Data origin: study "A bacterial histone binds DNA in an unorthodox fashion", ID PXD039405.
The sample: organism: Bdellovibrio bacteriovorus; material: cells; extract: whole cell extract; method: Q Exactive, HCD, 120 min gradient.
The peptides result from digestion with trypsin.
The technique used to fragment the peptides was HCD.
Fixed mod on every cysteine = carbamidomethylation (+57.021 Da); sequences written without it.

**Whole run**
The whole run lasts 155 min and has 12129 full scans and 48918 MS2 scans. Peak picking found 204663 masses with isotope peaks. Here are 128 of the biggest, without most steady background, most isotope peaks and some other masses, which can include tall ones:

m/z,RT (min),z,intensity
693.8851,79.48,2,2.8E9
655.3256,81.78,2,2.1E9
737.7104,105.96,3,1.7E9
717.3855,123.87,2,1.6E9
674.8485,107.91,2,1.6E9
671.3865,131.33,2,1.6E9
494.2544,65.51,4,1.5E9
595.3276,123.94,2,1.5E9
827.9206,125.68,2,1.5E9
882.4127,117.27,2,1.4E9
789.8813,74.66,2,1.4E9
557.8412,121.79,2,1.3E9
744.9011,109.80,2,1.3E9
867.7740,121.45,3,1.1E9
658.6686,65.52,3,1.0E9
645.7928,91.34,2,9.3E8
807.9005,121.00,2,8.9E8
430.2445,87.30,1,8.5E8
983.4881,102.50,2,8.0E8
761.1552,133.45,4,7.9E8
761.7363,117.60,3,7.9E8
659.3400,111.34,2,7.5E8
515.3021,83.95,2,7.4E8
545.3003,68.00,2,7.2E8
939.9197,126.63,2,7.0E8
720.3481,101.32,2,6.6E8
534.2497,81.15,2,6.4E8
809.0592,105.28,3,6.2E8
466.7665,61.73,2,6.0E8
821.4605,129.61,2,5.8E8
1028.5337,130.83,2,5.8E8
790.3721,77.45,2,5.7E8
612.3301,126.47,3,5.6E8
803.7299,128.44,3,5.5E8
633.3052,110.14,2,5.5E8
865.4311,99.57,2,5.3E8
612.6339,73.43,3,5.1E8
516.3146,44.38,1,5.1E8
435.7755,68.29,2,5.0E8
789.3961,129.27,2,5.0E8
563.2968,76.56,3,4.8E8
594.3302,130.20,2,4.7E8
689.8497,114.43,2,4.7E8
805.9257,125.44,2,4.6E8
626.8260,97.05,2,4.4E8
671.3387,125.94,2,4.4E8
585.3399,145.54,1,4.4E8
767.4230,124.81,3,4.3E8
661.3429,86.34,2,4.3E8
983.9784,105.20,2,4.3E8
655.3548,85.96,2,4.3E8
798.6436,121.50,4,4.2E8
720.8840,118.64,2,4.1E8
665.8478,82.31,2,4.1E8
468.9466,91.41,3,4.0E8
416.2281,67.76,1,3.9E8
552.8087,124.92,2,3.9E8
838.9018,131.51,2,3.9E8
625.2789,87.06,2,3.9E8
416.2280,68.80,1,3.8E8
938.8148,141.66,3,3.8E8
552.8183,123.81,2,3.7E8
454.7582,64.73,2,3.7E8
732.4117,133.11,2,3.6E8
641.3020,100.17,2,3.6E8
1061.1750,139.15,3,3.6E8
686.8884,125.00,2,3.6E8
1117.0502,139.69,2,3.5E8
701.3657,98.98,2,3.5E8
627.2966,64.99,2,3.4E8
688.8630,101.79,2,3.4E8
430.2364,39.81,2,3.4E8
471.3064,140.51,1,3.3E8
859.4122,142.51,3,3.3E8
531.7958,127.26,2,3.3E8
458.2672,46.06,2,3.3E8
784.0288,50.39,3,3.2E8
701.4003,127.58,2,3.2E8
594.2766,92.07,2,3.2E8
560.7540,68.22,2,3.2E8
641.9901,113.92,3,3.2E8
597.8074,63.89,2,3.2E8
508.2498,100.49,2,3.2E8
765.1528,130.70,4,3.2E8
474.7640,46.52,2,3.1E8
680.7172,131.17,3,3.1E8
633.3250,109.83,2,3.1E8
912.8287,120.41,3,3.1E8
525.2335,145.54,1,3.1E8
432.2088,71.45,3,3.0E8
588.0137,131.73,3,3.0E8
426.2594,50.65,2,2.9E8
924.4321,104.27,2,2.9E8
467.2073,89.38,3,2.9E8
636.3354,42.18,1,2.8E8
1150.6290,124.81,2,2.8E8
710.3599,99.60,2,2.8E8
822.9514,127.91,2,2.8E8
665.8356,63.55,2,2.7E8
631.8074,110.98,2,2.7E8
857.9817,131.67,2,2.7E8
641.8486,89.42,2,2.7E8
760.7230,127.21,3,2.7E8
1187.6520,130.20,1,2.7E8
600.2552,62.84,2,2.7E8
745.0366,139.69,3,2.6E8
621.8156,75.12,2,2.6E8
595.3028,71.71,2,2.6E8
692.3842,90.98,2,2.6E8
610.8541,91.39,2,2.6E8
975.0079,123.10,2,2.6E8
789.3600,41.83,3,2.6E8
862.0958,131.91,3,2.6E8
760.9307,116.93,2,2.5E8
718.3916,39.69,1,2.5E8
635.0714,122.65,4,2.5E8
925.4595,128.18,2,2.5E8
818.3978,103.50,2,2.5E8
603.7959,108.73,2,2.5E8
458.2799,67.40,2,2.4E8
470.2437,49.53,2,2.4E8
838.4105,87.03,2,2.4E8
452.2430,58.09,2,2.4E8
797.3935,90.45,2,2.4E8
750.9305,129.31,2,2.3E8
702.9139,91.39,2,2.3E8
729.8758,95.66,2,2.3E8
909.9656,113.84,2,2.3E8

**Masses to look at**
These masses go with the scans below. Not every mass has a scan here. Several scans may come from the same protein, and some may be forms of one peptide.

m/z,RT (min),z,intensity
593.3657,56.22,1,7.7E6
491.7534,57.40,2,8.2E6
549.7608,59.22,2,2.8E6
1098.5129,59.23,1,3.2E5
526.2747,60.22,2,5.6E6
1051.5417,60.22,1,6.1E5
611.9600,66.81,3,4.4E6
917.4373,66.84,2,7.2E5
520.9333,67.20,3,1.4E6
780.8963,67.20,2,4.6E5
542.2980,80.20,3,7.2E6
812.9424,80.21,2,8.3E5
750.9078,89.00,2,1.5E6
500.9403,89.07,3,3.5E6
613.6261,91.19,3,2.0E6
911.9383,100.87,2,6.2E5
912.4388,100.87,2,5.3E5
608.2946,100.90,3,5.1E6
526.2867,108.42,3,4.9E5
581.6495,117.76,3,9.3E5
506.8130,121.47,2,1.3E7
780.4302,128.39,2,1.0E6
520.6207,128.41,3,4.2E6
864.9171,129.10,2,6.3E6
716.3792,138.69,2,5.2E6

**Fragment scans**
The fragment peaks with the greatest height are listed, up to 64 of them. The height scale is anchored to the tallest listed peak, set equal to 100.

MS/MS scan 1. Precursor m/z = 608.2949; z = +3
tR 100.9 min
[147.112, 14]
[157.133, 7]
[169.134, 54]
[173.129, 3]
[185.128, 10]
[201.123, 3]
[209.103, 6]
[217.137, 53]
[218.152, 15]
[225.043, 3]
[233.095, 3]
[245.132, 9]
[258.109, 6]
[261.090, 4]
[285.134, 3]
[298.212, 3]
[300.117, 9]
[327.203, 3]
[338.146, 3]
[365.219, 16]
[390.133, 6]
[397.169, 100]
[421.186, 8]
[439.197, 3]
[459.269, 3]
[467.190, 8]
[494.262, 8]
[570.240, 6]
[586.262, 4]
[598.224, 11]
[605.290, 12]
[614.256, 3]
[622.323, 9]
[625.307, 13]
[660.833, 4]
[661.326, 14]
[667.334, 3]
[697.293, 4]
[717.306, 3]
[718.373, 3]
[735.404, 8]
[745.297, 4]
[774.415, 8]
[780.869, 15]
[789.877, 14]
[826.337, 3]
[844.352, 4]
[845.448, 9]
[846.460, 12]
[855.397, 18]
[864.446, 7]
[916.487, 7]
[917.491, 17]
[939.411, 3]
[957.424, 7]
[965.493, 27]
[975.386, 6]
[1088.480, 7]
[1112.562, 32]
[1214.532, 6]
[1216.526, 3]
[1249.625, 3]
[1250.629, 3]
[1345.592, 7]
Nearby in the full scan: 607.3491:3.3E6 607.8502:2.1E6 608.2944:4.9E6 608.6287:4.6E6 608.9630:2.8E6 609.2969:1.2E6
Leading candidate: IMEEAHFTEIQEFAK
Confidence: 0.99
Assignments:
217.137  a2
1112.562  y9
965.493  y8
855.397  y14++
365.219  y3
780.869  y13-H2O++
218.152  y2
789.877  y13++
147.112  y1
605.290  y5-NH3
245.132  b2
622.323  y5
735.404  y6
494.262  y4
467.190  int. EEAH
1088.480  b9
864.446  y7
390.133  int. MEE
209.103  int. AH
258.109  int. QE
261.090  int. ME
660.833  y11++
1250.629  y10 isotope
285.134  int. HF
233.095  int. ME-CO
201.123  y2-NH3
338.146  int. EAH
1249.625  y10
718.373  y6-NH3
Likely also present: ALIAALSDVNAR, 2+, precursor 607.35. Ions: b2 185.128, b3 298.212, y4 459.269, y6 661.326, y7 774.415, y8 845.448, y9 916.487

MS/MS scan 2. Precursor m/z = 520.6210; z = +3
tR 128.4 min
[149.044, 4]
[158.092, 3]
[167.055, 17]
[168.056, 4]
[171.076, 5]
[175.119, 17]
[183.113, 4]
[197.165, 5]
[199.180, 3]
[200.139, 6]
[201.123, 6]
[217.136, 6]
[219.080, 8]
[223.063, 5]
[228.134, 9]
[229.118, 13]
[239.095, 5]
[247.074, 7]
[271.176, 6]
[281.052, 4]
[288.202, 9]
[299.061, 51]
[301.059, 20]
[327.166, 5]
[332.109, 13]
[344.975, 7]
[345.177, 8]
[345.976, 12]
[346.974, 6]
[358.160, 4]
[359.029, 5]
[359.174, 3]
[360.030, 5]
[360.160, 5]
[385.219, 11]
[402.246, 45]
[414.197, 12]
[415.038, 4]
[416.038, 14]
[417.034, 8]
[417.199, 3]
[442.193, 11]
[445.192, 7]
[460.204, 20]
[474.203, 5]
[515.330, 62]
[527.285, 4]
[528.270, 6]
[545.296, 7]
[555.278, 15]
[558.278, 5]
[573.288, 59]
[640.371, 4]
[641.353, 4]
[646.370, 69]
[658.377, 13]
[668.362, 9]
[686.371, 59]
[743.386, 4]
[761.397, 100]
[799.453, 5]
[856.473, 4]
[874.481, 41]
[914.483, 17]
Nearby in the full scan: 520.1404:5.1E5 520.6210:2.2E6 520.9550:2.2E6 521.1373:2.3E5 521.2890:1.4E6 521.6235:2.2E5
Leading candidate: KSEDLILDMLNIR
Confidence: 0.99
Assignments:
761.397  y6
646.370  y5
515.330  y4
573.288  b5
686.371  b6
402.246  y3
874.481  y7
460.204  b4
175.119  y1
914.483  b8
555.278  b5-H2O
658.377  a6
229.118  int. DL
332.109  int. SED
385.219  y3-NH3
442.193  b4-H2O
668.362  b6-H2O
228.134  int. LN
288.202  y2
345.177  b3
219.080  int. DM-CO
445.192  int. SEDL
545.296  a5
247.074  int. DM
200.139  int. LN-CO
271.176  y2-NH3
201.123  int. DL-CO
360.160  int. LDM
799.453  b7
474.203  int. DMLN
327.166  b3-H2O
856.473  y7-H2O
743.386  y6-H2O
358.160  int. EDL
158.092  y1-NH3
359.174  int. MLN

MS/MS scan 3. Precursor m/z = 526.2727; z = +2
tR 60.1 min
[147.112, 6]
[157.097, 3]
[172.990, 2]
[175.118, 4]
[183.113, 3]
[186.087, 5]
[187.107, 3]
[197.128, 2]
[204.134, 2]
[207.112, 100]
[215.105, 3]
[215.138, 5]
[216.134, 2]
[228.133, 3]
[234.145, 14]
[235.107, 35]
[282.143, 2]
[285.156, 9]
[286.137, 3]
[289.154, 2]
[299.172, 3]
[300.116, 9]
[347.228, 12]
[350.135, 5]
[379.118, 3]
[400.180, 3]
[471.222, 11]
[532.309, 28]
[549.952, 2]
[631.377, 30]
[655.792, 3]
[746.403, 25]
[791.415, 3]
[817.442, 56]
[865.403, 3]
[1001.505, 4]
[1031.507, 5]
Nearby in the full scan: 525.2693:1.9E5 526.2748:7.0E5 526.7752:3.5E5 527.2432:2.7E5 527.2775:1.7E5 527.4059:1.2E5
Leading candidate: AYADVGQISK
Confidence: 0.99
Assignments:
207.112  a2
817.442  y8
235.107  b2
631.377  y6
532.309  y5
746.403  y7
234.145  y2
347.228  y3
285.156  int. VGQ
147.112  y1
350.135  int. YAD
186.087  int. GQ
286.137  int. ADV
187.107  int. DV-CO
400.180  int. DVGQ
299.172  int. GQI
215.105  int. DV
157.097  int. VG
216.134  y2-H2O

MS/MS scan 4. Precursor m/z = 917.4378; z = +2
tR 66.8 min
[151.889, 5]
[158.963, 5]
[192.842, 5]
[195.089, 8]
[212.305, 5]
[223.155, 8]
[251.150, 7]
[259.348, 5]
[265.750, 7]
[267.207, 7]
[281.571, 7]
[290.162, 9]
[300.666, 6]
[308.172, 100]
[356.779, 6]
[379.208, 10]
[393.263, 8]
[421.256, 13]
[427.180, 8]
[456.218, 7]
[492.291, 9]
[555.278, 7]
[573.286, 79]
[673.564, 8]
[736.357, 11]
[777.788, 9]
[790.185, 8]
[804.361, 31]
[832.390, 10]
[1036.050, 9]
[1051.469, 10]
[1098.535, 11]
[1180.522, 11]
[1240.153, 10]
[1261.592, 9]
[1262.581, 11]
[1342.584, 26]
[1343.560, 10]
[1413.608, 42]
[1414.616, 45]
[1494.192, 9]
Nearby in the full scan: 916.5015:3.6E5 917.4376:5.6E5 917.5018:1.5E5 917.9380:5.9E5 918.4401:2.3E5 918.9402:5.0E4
Leading candidate: IGHIAYEEANYPEAEK
Confidence: 0.90
Assignments:
308.172  b3
573.286  y5
1414.616  y12 isotope
1413.608  y12
1342.584  y11
421.256  b4
1098.535  b10
736.357  y6
832.390  y14++
379.208  int. GHIA
492.291  b5
1261.592  b11
290.162  b3-H2O
427.180  int. PEAE
195.089  int. GH
223.155  int. HI-CO
393.263  a4
555.278  y5-H2O
251.150  int. HI

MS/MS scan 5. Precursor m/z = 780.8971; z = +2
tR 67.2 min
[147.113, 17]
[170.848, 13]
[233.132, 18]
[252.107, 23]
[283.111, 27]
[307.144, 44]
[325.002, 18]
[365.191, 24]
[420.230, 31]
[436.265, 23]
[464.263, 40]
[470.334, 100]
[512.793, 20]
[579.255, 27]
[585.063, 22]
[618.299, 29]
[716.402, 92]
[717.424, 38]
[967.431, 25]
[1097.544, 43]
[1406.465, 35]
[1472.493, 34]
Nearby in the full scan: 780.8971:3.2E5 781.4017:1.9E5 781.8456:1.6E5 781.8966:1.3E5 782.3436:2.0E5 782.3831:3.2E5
Leading candidate: VINHLQYASDLCK
Confidence: 0.90
Assignments:
307.144  y2
1097.544  y9
464.263  b4
420.230  y3
967.431  y8-NH3
365.191  int. INH
436.265  a4
147.113  y1

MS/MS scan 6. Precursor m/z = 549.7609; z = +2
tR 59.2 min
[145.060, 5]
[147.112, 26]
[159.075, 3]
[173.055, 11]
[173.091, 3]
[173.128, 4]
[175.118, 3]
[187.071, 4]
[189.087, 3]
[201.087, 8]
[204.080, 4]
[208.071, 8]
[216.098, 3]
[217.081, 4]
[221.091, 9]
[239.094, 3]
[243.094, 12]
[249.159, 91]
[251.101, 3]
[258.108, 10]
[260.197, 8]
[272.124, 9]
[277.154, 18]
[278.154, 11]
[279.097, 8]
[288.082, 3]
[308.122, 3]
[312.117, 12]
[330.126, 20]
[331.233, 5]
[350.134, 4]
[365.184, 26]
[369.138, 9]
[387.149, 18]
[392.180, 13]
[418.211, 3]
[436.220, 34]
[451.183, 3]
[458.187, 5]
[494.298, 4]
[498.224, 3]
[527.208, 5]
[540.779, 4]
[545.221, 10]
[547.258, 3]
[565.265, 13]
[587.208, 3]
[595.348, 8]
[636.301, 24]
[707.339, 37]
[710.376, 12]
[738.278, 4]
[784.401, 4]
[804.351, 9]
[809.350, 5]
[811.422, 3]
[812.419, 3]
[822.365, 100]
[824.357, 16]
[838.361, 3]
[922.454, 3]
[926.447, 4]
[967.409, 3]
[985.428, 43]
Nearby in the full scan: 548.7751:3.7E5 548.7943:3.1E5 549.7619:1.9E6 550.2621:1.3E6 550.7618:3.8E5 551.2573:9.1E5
Leading candidate: IYDAAEASMK
Confidence: 0.99
Assignments:
822.365  y8
249.159  a2
985.428  y9
707.339  y7
436.220  y4
365.184  y3
147.112  y1
636.301  y6
387.149  int. DAAE
277.154  b2
392.180  b3
565.265  y5
278.154  y2
258.108  int. DAA
804.351  y8-H2O
272.124  int. AAE
201.087  int. AE
279.097  int. YD
187.071  int. DA
350.134  int. YDA
251.101  int. YD-CO
159.075  int. AS
547.258  y5-H2O
173.091  int. AE-CO
967.409  y9-H2O
418.211  y4-H2O

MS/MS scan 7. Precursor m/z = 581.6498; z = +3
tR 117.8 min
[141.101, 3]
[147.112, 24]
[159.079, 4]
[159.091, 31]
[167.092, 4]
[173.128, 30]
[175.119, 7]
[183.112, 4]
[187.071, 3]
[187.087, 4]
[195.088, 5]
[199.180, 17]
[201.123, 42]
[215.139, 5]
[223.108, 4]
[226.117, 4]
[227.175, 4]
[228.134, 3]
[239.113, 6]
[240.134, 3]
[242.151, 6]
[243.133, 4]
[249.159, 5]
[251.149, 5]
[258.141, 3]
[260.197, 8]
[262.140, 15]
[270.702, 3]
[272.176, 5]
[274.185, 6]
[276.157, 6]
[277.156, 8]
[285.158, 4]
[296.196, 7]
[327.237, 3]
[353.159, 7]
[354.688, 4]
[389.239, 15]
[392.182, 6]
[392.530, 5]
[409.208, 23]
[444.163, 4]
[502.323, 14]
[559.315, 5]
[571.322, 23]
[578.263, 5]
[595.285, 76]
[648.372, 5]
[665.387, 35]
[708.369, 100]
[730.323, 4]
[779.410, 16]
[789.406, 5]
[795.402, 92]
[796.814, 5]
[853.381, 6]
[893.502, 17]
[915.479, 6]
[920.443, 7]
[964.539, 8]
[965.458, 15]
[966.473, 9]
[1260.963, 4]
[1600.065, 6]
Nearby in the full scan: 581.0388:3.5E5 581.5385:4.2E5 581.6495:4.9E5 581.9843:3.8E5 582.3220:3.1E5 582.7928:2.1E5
Leading candidate: NTHLELAADIYLLEK
Confidence: 0.50
Other contenders: NTHLELAADIYILEK (0.50)
The sequence fits with Ile and with Leu.
Assignments for the leading candidate:
708.369  b6
595.285  b5
665.387  y5
147.112  y1
893.502  y7
199.180  int. LL-CO
779.410  b7
389.239  y3
965.458  b9
502.323  y4
964.539  y8
277.156  int. IY
353.159  b3
239.113  int. TH
276.157  y2
392.182  int. DIY
249.159  int. IY-CO
578.263  b5-NH3
648.372  y5-NH3
215.139  int. LE-CO
251.149  int. HL
354.688  b6++
243.133  int. LE
227.175  int. LL
258.141  y2-H2O
187.071  int. AD

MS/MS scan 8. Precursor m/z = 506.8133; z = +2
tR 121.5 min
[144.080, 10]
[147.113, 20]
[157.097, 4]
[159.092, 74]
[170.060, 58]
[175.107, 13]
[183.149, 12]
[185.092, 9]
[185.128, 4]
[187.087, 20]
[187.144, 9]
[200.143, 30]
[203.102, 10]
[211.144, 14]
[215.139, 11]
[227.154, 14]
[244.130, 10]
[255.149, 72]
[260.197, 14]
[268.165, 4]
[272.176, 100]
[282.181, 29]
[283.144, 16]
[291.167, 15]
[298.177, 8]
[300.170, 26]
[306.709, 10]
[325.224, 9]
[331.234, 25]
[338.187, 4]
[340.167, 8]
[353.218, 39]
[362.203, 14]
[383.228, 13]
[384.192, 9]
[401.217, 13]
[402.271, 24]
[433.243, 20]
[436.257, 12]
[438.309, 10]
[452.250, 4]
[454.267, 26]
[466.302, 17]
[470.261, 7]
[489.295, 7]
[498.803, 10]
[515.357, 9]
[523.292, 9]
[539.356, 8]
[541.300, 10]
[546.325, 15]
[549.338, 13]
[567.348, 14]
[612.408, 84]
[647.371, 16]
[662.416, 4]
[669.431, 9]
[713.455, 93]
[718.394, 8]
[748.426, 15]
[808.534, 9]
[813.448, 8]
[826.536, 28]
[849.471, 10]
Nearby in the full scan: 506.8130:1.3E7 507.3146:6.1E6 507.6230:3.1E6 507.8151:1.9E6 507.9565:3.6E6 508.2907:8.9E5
Leading candidate: WLTPLAALK
Confidence: 0.99
Assignments:
272.176  a2
713.455  y7
612.408  y6
159.092  Imm-W
353.218  int. PLAA
282.181  int. PLA
826.536  y8
300.170  b2
331.234  y3
402.271  y4
147.113  y1
466.302  int. PLAAL
211.144  int. PL
260.197  y2
383.228  int. TPLA
401.217  b3
183.149  int. PL-CO
215.139  int. LT
306.709  y6++
515.357  y5
808.534  y8-H2O
187.144  int. LT-CO
185.128  int. LA
Likely also present: TTLTAAITTTLAASGK, 3+, precursor 507.62. Ions: b2 203.102, y3 291.167, y4 362.203, y5 433.243, y6 546.325, y7 647.371, y9 849.471

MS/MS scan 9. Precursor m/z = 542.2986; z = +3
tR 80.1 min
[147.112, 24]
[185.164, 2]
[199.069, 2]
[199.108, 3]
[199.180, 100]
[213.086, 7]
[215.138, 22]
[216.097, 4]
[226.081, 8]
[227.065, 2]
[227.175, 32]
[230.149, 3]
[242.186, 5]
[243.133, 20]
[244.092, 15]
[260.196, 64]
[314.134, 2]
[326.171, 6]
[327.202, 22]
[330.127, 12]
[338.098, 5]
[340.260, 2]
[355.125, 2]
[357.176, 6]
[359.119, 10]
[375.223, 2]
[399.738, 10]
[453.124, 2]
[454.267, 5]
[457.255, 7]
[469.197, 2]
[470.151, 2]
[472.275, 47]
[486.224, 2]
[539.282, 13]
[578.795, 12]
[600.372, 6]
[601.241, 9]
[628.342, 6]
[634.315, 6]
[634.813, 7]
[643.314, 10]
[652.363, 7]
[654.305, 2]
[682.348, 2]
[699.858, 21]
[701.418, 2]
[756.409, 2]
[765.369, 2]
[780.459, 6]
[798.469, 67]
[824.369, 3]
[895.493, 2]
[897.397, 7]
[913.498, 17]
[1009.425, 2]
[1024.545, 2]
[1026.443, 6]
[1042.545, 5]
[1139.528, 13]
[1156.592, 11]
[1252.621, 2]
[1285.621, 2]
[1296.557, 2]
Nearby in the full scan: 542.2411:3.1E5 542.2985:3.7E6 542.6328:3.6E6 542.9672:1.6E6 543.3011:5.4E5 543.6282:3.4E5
Leading candidate: LILENEDPTKPDLK
Confidence: 0.99
Assignments:
199.180  a2
798.469  y7
260.196  y2
472.275  y4
227.175  b2
147.112  y1
215.138  int. LE-CO
327.202  int. PTK
699.858  y12++
243.133  int. LE
913.498  y8
244.092  int. EN
539.282  int. PTKPD
578.795  y10++
1156.592  y10
359.119  int. NED
399.738  y7++
643.314  y11++
226.081  int. EN-H2O
652.363  int. PTKPDL
213.086  int. DP
457.255  y8++
634.813  y11-H2O++ isotope
326.171  int. PDL
600.372  y5
780.459  y7-H2O
357.176  int. LEN
634.315  y11-H2O++
242.186  y2-H2O
1042.545  y9
454.267  y4-H2O
216.097  int. EN-CO
199.108  int. PT
230.149  int. TK
701.418  y6
375.223  y3
1285.621  y11
314.134  int. DPT
895.493  y8-H2O
340.260  b3
756.409  y13++

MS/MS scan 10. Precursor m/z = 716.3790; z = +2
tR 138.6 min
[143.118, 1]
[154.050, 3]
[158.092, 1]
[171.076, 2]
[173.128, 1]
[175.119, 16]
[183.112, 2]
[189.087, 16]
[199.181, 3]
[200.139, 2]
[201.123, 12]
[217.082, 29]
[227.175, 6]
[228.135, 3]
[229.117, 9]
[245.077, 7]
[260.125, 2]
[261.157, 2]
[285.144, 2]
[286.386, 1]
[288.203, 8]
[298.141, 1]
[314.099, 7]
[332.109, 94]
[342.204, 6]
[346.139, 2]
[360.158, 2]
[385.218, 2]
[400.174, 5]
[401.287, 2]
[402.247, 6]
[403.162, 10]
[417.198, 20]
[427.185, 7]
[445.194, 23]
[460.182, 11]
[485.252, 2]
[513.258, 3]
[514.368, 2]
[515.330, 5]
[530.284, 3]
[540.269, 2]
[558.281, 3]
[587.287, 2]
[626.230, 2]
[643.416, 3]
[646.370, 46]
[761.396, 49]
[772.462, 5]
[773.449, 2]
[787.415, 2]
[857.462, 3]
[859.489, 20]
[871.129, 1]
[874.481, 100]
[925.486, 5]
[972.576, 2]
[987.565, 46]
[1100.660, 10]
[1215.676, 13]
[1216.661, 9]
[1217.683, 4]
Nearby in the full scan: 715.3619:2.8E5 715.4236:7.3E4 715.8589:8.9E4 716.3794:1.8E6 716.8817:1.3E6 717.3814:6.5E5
Against scan 2, the neutral mass is about 128.10 Da lighter. Recurring here: that scan's y1, y2, y3, y4, y5, y6 and y7. Shifted by that mass: scan 2's b3 to 217.082 (b2 here), b4 to 332.109 (b3 here), b5 to 445.194 (b4 here), b6 to 558.281 (b5 here).
Leading candidate: SEDLILDMLNIR
Confidence: 0.99
Assignments:
874.481  y7
332.109  b3
761.396  y6
646.370  y5
987.565  y8
217.082  b2
445.194  b4
417.198  a4
189.087  a2
175.119  y1
1215.676  y10
201.123  int. DL-CO
229.117  int. DL
288.203  y2
245.077  int. ED
427.185  b4-H2O
314.099  b3-H2O
402.247  y3
227.175  int. LI
342.204  int. DLI
515.330  y4
857.462  y7-NH3
199.181  int. LI-CO
530.284  a5
228.135  int. LN
558.281  b5
385.218  y3-NH3
200.139  int. LN-CO
360.158  int. LDM
540.269  b5-H2O
158.092  y1-NH3

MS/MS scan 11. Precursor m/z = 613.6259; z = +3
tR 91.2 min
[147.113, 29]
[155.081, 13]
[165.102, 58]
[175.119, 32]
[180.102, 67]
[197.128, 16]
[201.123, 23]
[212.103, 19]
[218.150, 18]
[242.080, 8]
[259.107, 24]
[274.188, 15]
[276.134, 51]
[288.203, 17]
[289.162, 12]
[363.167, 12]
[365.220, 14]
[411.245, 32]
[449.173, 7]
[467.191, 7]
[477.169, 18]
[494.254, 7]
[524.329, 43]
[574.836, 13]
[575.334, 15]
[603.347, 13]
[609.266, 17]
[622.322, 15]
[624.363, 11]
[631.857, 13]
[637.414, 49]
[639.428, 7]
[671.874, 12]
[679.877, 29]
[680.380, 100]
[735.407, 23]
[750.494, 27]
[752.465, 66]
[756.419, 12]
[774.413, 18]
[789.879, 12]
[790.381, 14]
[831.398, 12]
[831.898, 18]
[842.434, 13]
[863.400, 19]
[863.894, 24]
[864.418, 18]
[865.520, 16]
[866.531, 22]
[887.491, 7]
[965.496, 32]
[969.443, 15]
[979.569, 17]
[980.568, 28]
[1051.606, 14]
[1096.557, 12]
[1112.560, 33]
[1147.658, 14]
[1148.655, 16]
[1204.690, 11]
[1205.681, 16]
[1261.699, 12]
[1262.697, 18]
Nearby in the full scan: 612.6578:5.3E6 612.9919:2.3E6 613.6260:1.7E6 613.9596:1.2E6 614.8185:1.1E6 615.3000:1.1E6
Against scan 1, the neutral mass is about 15.99 Da heavier. Shared peaks include that scan's y2, y3, y4, y5, y6, y8, y9 and y13++. Moved by the same mass, divided by the ion's charge: that scan's y14++ to 863.400.
Leading candidate: IM[Oxidation]EEAHFTEIQEFAK
Confidence: 0.99
Assignments:
1112.560  y9
965.496  y8
147.113  y1
863.894  y14++ isotope
735.407  y6
201.123  y2-NH3
863.400  y14++
831.898  y14-CH4SO++ isotope
218.150  y2
197.128  b2-CH4SO
622.322  y5
365.220  y3
790.381  y13++ isotope
789.879  y13++
831.398  y14-CH4SO++
494.254  y4
Likely also present: FQSNPGGPANDIILHVR, 3+, precursor 612.32. Ions: y1 175.119, y2 274.188, b2 276.134, b3 363.167, y3 411.245, y4 524.329, y5 637.414, y8 979.569, y10 1147.658, y11 1204.690, y12 1261.699

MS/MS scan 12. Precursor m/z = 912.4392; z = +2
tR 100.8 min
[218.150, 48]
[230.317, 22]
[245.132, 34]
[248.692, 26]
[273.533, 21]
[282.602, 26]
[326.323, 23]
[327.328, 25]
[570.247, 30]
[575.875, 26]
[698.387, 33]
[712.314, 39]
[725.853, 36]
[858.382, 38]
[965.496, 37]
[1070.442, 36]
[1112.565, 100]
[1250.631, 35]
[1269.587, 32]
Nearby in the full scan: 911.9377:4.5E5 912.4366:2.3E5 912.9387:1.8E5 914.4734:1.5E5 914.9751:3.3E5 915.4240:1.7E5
Leading candidate: IMEEAHFTEIQEFAK as its M+1 isotope
Confidence: 0.90
Assignments:
1112.565  y9
218.150  y2
858.382  b7
965.496  y8
245.132  b2

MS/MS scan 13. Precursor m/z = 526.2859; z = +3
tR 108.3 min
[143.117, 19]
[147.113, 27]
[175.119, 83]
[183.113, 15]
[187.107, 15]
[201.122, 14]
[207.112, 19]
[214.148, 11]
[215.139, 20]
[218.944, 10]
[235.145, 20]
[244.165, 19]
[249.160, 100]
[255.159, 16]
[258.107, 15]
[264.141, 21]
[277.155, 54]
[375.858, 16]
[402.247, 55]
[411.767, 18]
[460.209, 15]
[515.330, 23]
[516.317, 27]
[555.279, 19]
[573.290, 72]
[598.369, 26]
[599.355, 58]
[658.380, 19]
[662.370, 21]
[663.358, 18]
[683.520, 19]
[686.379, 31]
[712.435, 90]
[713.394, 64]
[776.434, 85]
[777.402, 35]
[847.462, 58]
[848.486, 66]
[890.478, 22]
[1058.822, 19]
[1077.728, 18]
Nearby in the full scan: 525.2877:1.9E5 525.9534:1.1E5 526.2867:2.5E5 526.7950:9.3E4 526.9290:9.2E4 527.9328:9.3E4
Leading candidate: KSEDLILDM[Oxidation]LNIR as its M+1 isotope
Confidence: 0.99
Assignments:
175.119  y1
573.290  b5
713.394  y6-CH4SO
402.247  y3
777.402  y6
686.379  b6
598.369  y5-CH4SO
515.330  y4
890.478  y7
662.370  y5
555.279  b5-H2O
658.380  a6
460.209  b4

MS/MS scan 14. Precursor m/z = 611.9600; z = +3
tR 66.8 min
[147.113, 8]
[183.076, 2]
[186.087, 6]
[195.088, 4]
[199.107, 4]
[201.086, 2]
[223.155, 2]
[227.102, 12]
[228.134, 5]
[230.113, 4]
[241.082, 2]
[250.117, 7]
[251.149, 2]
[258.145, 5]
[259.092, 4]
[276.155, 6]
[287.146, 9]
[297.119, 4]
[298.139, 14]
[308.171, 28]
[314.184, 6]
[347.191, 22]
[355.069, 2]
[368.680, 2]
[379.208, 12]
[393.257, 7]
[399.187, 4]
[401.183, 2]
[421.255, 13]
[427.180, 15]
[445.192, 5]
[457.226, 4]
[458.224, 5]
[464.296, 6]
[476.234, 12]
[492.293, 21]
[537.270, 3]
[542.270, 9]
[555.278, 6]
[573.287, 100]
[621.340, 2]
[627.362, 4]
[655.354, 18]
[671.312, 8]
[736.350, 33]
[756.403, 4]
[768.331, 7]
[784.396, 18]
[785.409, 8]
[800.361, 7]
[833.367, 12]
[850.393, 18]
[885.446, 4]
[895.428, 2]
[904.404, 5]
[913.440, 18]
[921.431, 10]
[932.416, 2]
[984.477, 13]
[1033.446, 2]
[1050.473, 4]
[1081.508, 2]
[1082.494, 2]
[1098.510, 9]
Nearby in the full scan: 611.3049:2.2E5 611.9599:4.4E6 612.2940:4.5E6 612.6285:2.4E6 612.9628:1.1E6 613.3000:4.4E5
The same neutral mass as scan 4, at another charge and at about the same time. Shared peaks include scan 4's b3, b4, b5, b10, y5 and y6.
Leading candidate: IGHIAYEEANYPEAEK
Confidence: 0.99
Assignments:
573.287  y5
736.350  y6
308.171  b3
347.191  y3
492.293  b5
913.440  b8
655.354  b6
784.396  b7
850.393  y7
427.180  int. PEAE
298.139  int. PEA
421.255  b4
984.477  b9
379.208  int. GHIA
833.367  y7-NH3
227.102  int. PE
476.234  y4
921.431  y8
287.146  y5++
1098.510  b10
147.113  y1
671.312  b12-NH3++
555.278  y5-H2O
186.087  int. AN
276.155  y2
464.296  a5
904.404  y8-NH3
258.145  y2-H2O
458.224  y4-H2O
457.226  b8++
1050.473  y9
756.403  a7
627.362  a6
199.107  int. PE-CO
885.446  a8
259.092  int. EE
195.088  int. GH
223.155  int. HI-CO
183.076  int. EA-H2O
1033.446  y9-NH3
241.082  int. EE-H2O
201.086  int. EA
251.149  int. HI
895.428  b8-H2O
368.680  y6++

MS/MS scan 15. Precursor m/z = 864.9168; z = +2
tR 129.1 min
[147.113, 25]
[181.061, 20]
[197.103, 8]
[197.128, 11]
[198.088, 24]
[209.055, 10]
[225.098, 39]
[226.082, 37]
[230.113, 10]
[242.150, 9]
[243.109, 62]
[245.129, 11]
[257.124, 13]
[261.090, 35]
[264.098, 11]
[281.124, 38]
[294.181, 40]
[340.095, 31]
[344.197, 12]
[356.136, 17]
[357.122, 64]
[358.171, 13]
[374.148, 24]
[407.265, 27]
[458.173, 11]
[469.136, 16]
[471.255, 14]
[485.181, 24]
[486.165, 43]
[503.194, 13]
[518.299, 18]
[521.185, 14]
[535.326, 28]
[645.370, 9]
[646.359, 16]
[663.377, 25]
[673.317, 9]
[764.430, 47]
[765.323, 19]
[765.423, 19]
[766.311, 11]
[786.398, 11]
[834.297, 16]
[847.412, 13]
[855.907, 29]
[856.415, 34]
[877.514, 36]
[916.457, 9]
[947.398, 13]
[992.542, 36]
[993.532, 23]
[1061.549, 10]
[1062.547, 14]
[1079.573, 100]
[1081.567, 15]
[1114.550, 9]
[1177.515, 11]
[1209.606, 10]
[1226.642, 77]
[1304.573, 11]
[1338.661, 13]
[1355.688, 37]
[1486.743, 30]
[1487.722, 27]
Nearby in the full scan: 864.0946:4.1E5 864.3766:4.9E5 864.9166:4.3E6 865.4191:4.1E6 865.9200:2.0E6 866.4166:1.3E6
Leading candidate: QNMEFSDLTQQLFK
Confidence: 0.99
Assignments:
1079.573  y9
1226.642  y10
357.122  b3-NH3
243.109  b2
764.430  y6
486.165  b4-NH3
294.181  y2
225.098  b2-H2O
226.082  b2-NH3
1355.688  y11
877.514  y7
992.542  y8
261.090  int. ME
856.415  prec-H2O++ isotope
855.907  prec-H2O++
535.326  y4
407.265  y3
663.377  y5
147.113  y1
374.148  b3
485.181  b4-H2O
518.299  y4-NH3
356.136  b3-H2O
646.359  y5-NH3
471.255  int. LTQQ
1062.547  y9-NH3
358.171  int. TQQ
257.124  int. QQ
947.398  b8-H2O
503.194  b4
1338.661  y11-NH3
230.113  int. TQ
1209.606  y10-NH3
242.150  int. QL

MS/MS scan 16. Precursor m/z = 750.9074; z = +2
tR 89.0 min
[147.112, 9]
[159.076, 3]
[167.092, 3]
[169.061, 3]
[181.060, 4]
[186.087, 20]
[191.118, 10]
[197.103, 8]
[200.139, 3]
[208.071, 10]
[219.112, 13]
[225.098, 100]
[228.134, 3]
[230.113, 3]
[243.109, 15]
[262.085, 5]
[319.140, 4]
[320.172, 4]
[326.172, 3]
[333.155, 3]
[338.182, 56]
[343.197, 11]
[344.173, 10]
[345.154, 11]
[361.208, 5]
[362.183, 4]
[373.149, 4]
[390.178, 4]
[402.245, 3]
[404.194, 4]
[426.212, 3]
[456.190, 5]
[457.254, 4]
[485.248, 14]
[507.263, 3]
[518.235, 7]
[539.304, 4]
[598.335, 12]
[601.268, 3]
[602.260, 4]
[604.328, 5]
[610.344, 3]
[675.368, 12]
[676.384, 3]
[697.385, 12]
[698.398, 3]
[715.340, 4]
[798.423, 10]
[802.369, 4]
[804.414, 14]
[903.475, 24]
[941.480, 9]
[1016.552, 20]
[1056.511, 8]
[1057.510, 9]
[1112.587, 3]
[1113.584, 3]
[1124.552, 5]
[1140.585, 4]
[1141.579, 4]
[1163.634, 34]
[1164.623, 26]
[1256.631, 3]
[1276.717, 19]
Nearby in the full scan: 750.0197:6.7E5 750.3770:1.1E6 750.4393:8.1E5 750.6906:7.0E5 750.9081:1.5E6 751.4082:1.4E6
Leading candidate: SHLFLVEANETLK
Confidence: 0.99
Assignments:
225.098  b2
338.182  b3
1163.634  y10
903.475  y8
1016.552  y9
186.087  int. AN
1276.717  y11
485.248  b4
804.414  y7
675.368  y6
598.335  b5
147.112  y1
197.103  a2
604.328  y5
320.172  b3-H2O
1141.579  b10 isotope
457.254  a4
1140.585  b10

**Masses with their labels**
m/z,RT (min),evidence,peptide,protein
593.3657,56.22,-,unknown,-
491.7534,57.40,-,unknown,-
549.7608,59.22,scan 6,IYDAAEASMK,agmU
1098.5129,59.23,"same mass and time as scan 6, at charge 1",IYDAAEASMK,agmU
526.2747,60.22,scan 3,AYADVGQISK,agmU
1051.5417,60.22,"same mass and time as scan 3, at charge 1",AYADVGQISK,agmU
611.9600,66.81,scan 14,IGHIAYEEANYPEAEK,agmU
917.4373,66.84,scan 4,IGHIAYEEANYPEAEK,agmU
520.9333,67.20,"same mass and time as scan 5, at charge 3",VINHLQYASDLCK,agmU
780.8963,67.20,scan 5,VINHLQYASDLCK,agmU
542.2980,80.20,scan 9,LILENEDPTKPDLK,agmU
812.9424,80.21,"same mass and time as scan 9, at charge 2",LILENEDPTKPDLK,agmU
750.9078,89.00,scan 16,SHLFLVEANETLK,agmU
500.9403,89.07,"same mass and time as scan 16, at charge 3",SHLFLVEANETLK,agmU
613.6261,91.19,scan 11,IM[Oxidation]EEAHFTEIQEFAK,agmU
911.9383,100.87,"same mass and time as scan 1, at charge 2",IMEEAHFTEIQEFAK,agmU
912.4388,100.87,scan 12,IMEEAHFTEIQEFAK as its M+1 isotope,agmU
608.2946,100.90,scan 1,IMEEAHFTEIQEFAK,agmU
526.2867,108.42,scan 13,KSEDLILDM[Oxidation]LNIR as its M+1 isotope,agmU
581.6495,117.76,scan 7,NTHLELAADIYLLEK (I or L uncertain),agmU
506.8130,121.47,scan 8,WLTPLAALK,agmU
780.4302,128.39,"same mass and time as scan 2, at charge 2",KSEDLILDMLNIR,agmU
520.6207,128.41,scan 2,KSEDLILDMLNIR,agmU
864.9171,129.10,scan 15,QNMEFSDLTQQLFK,agmU
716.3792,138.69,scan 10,SEDLILDMLNIR,agmU

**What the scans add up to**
- Scans 1, 2, 3, 4, 5, 6, 7, 8, 9, 10, 11, 12, 13, 14, 15 and 16: 12 peptides of Adventurous gliding motility protein U (agmU, Q6MMZ1). These scans cover residues 336-348, 353-365, 407-434, 520-544, 554-566, 595-609, 650-659, 680-689 and 706-720 of its 1237 residues.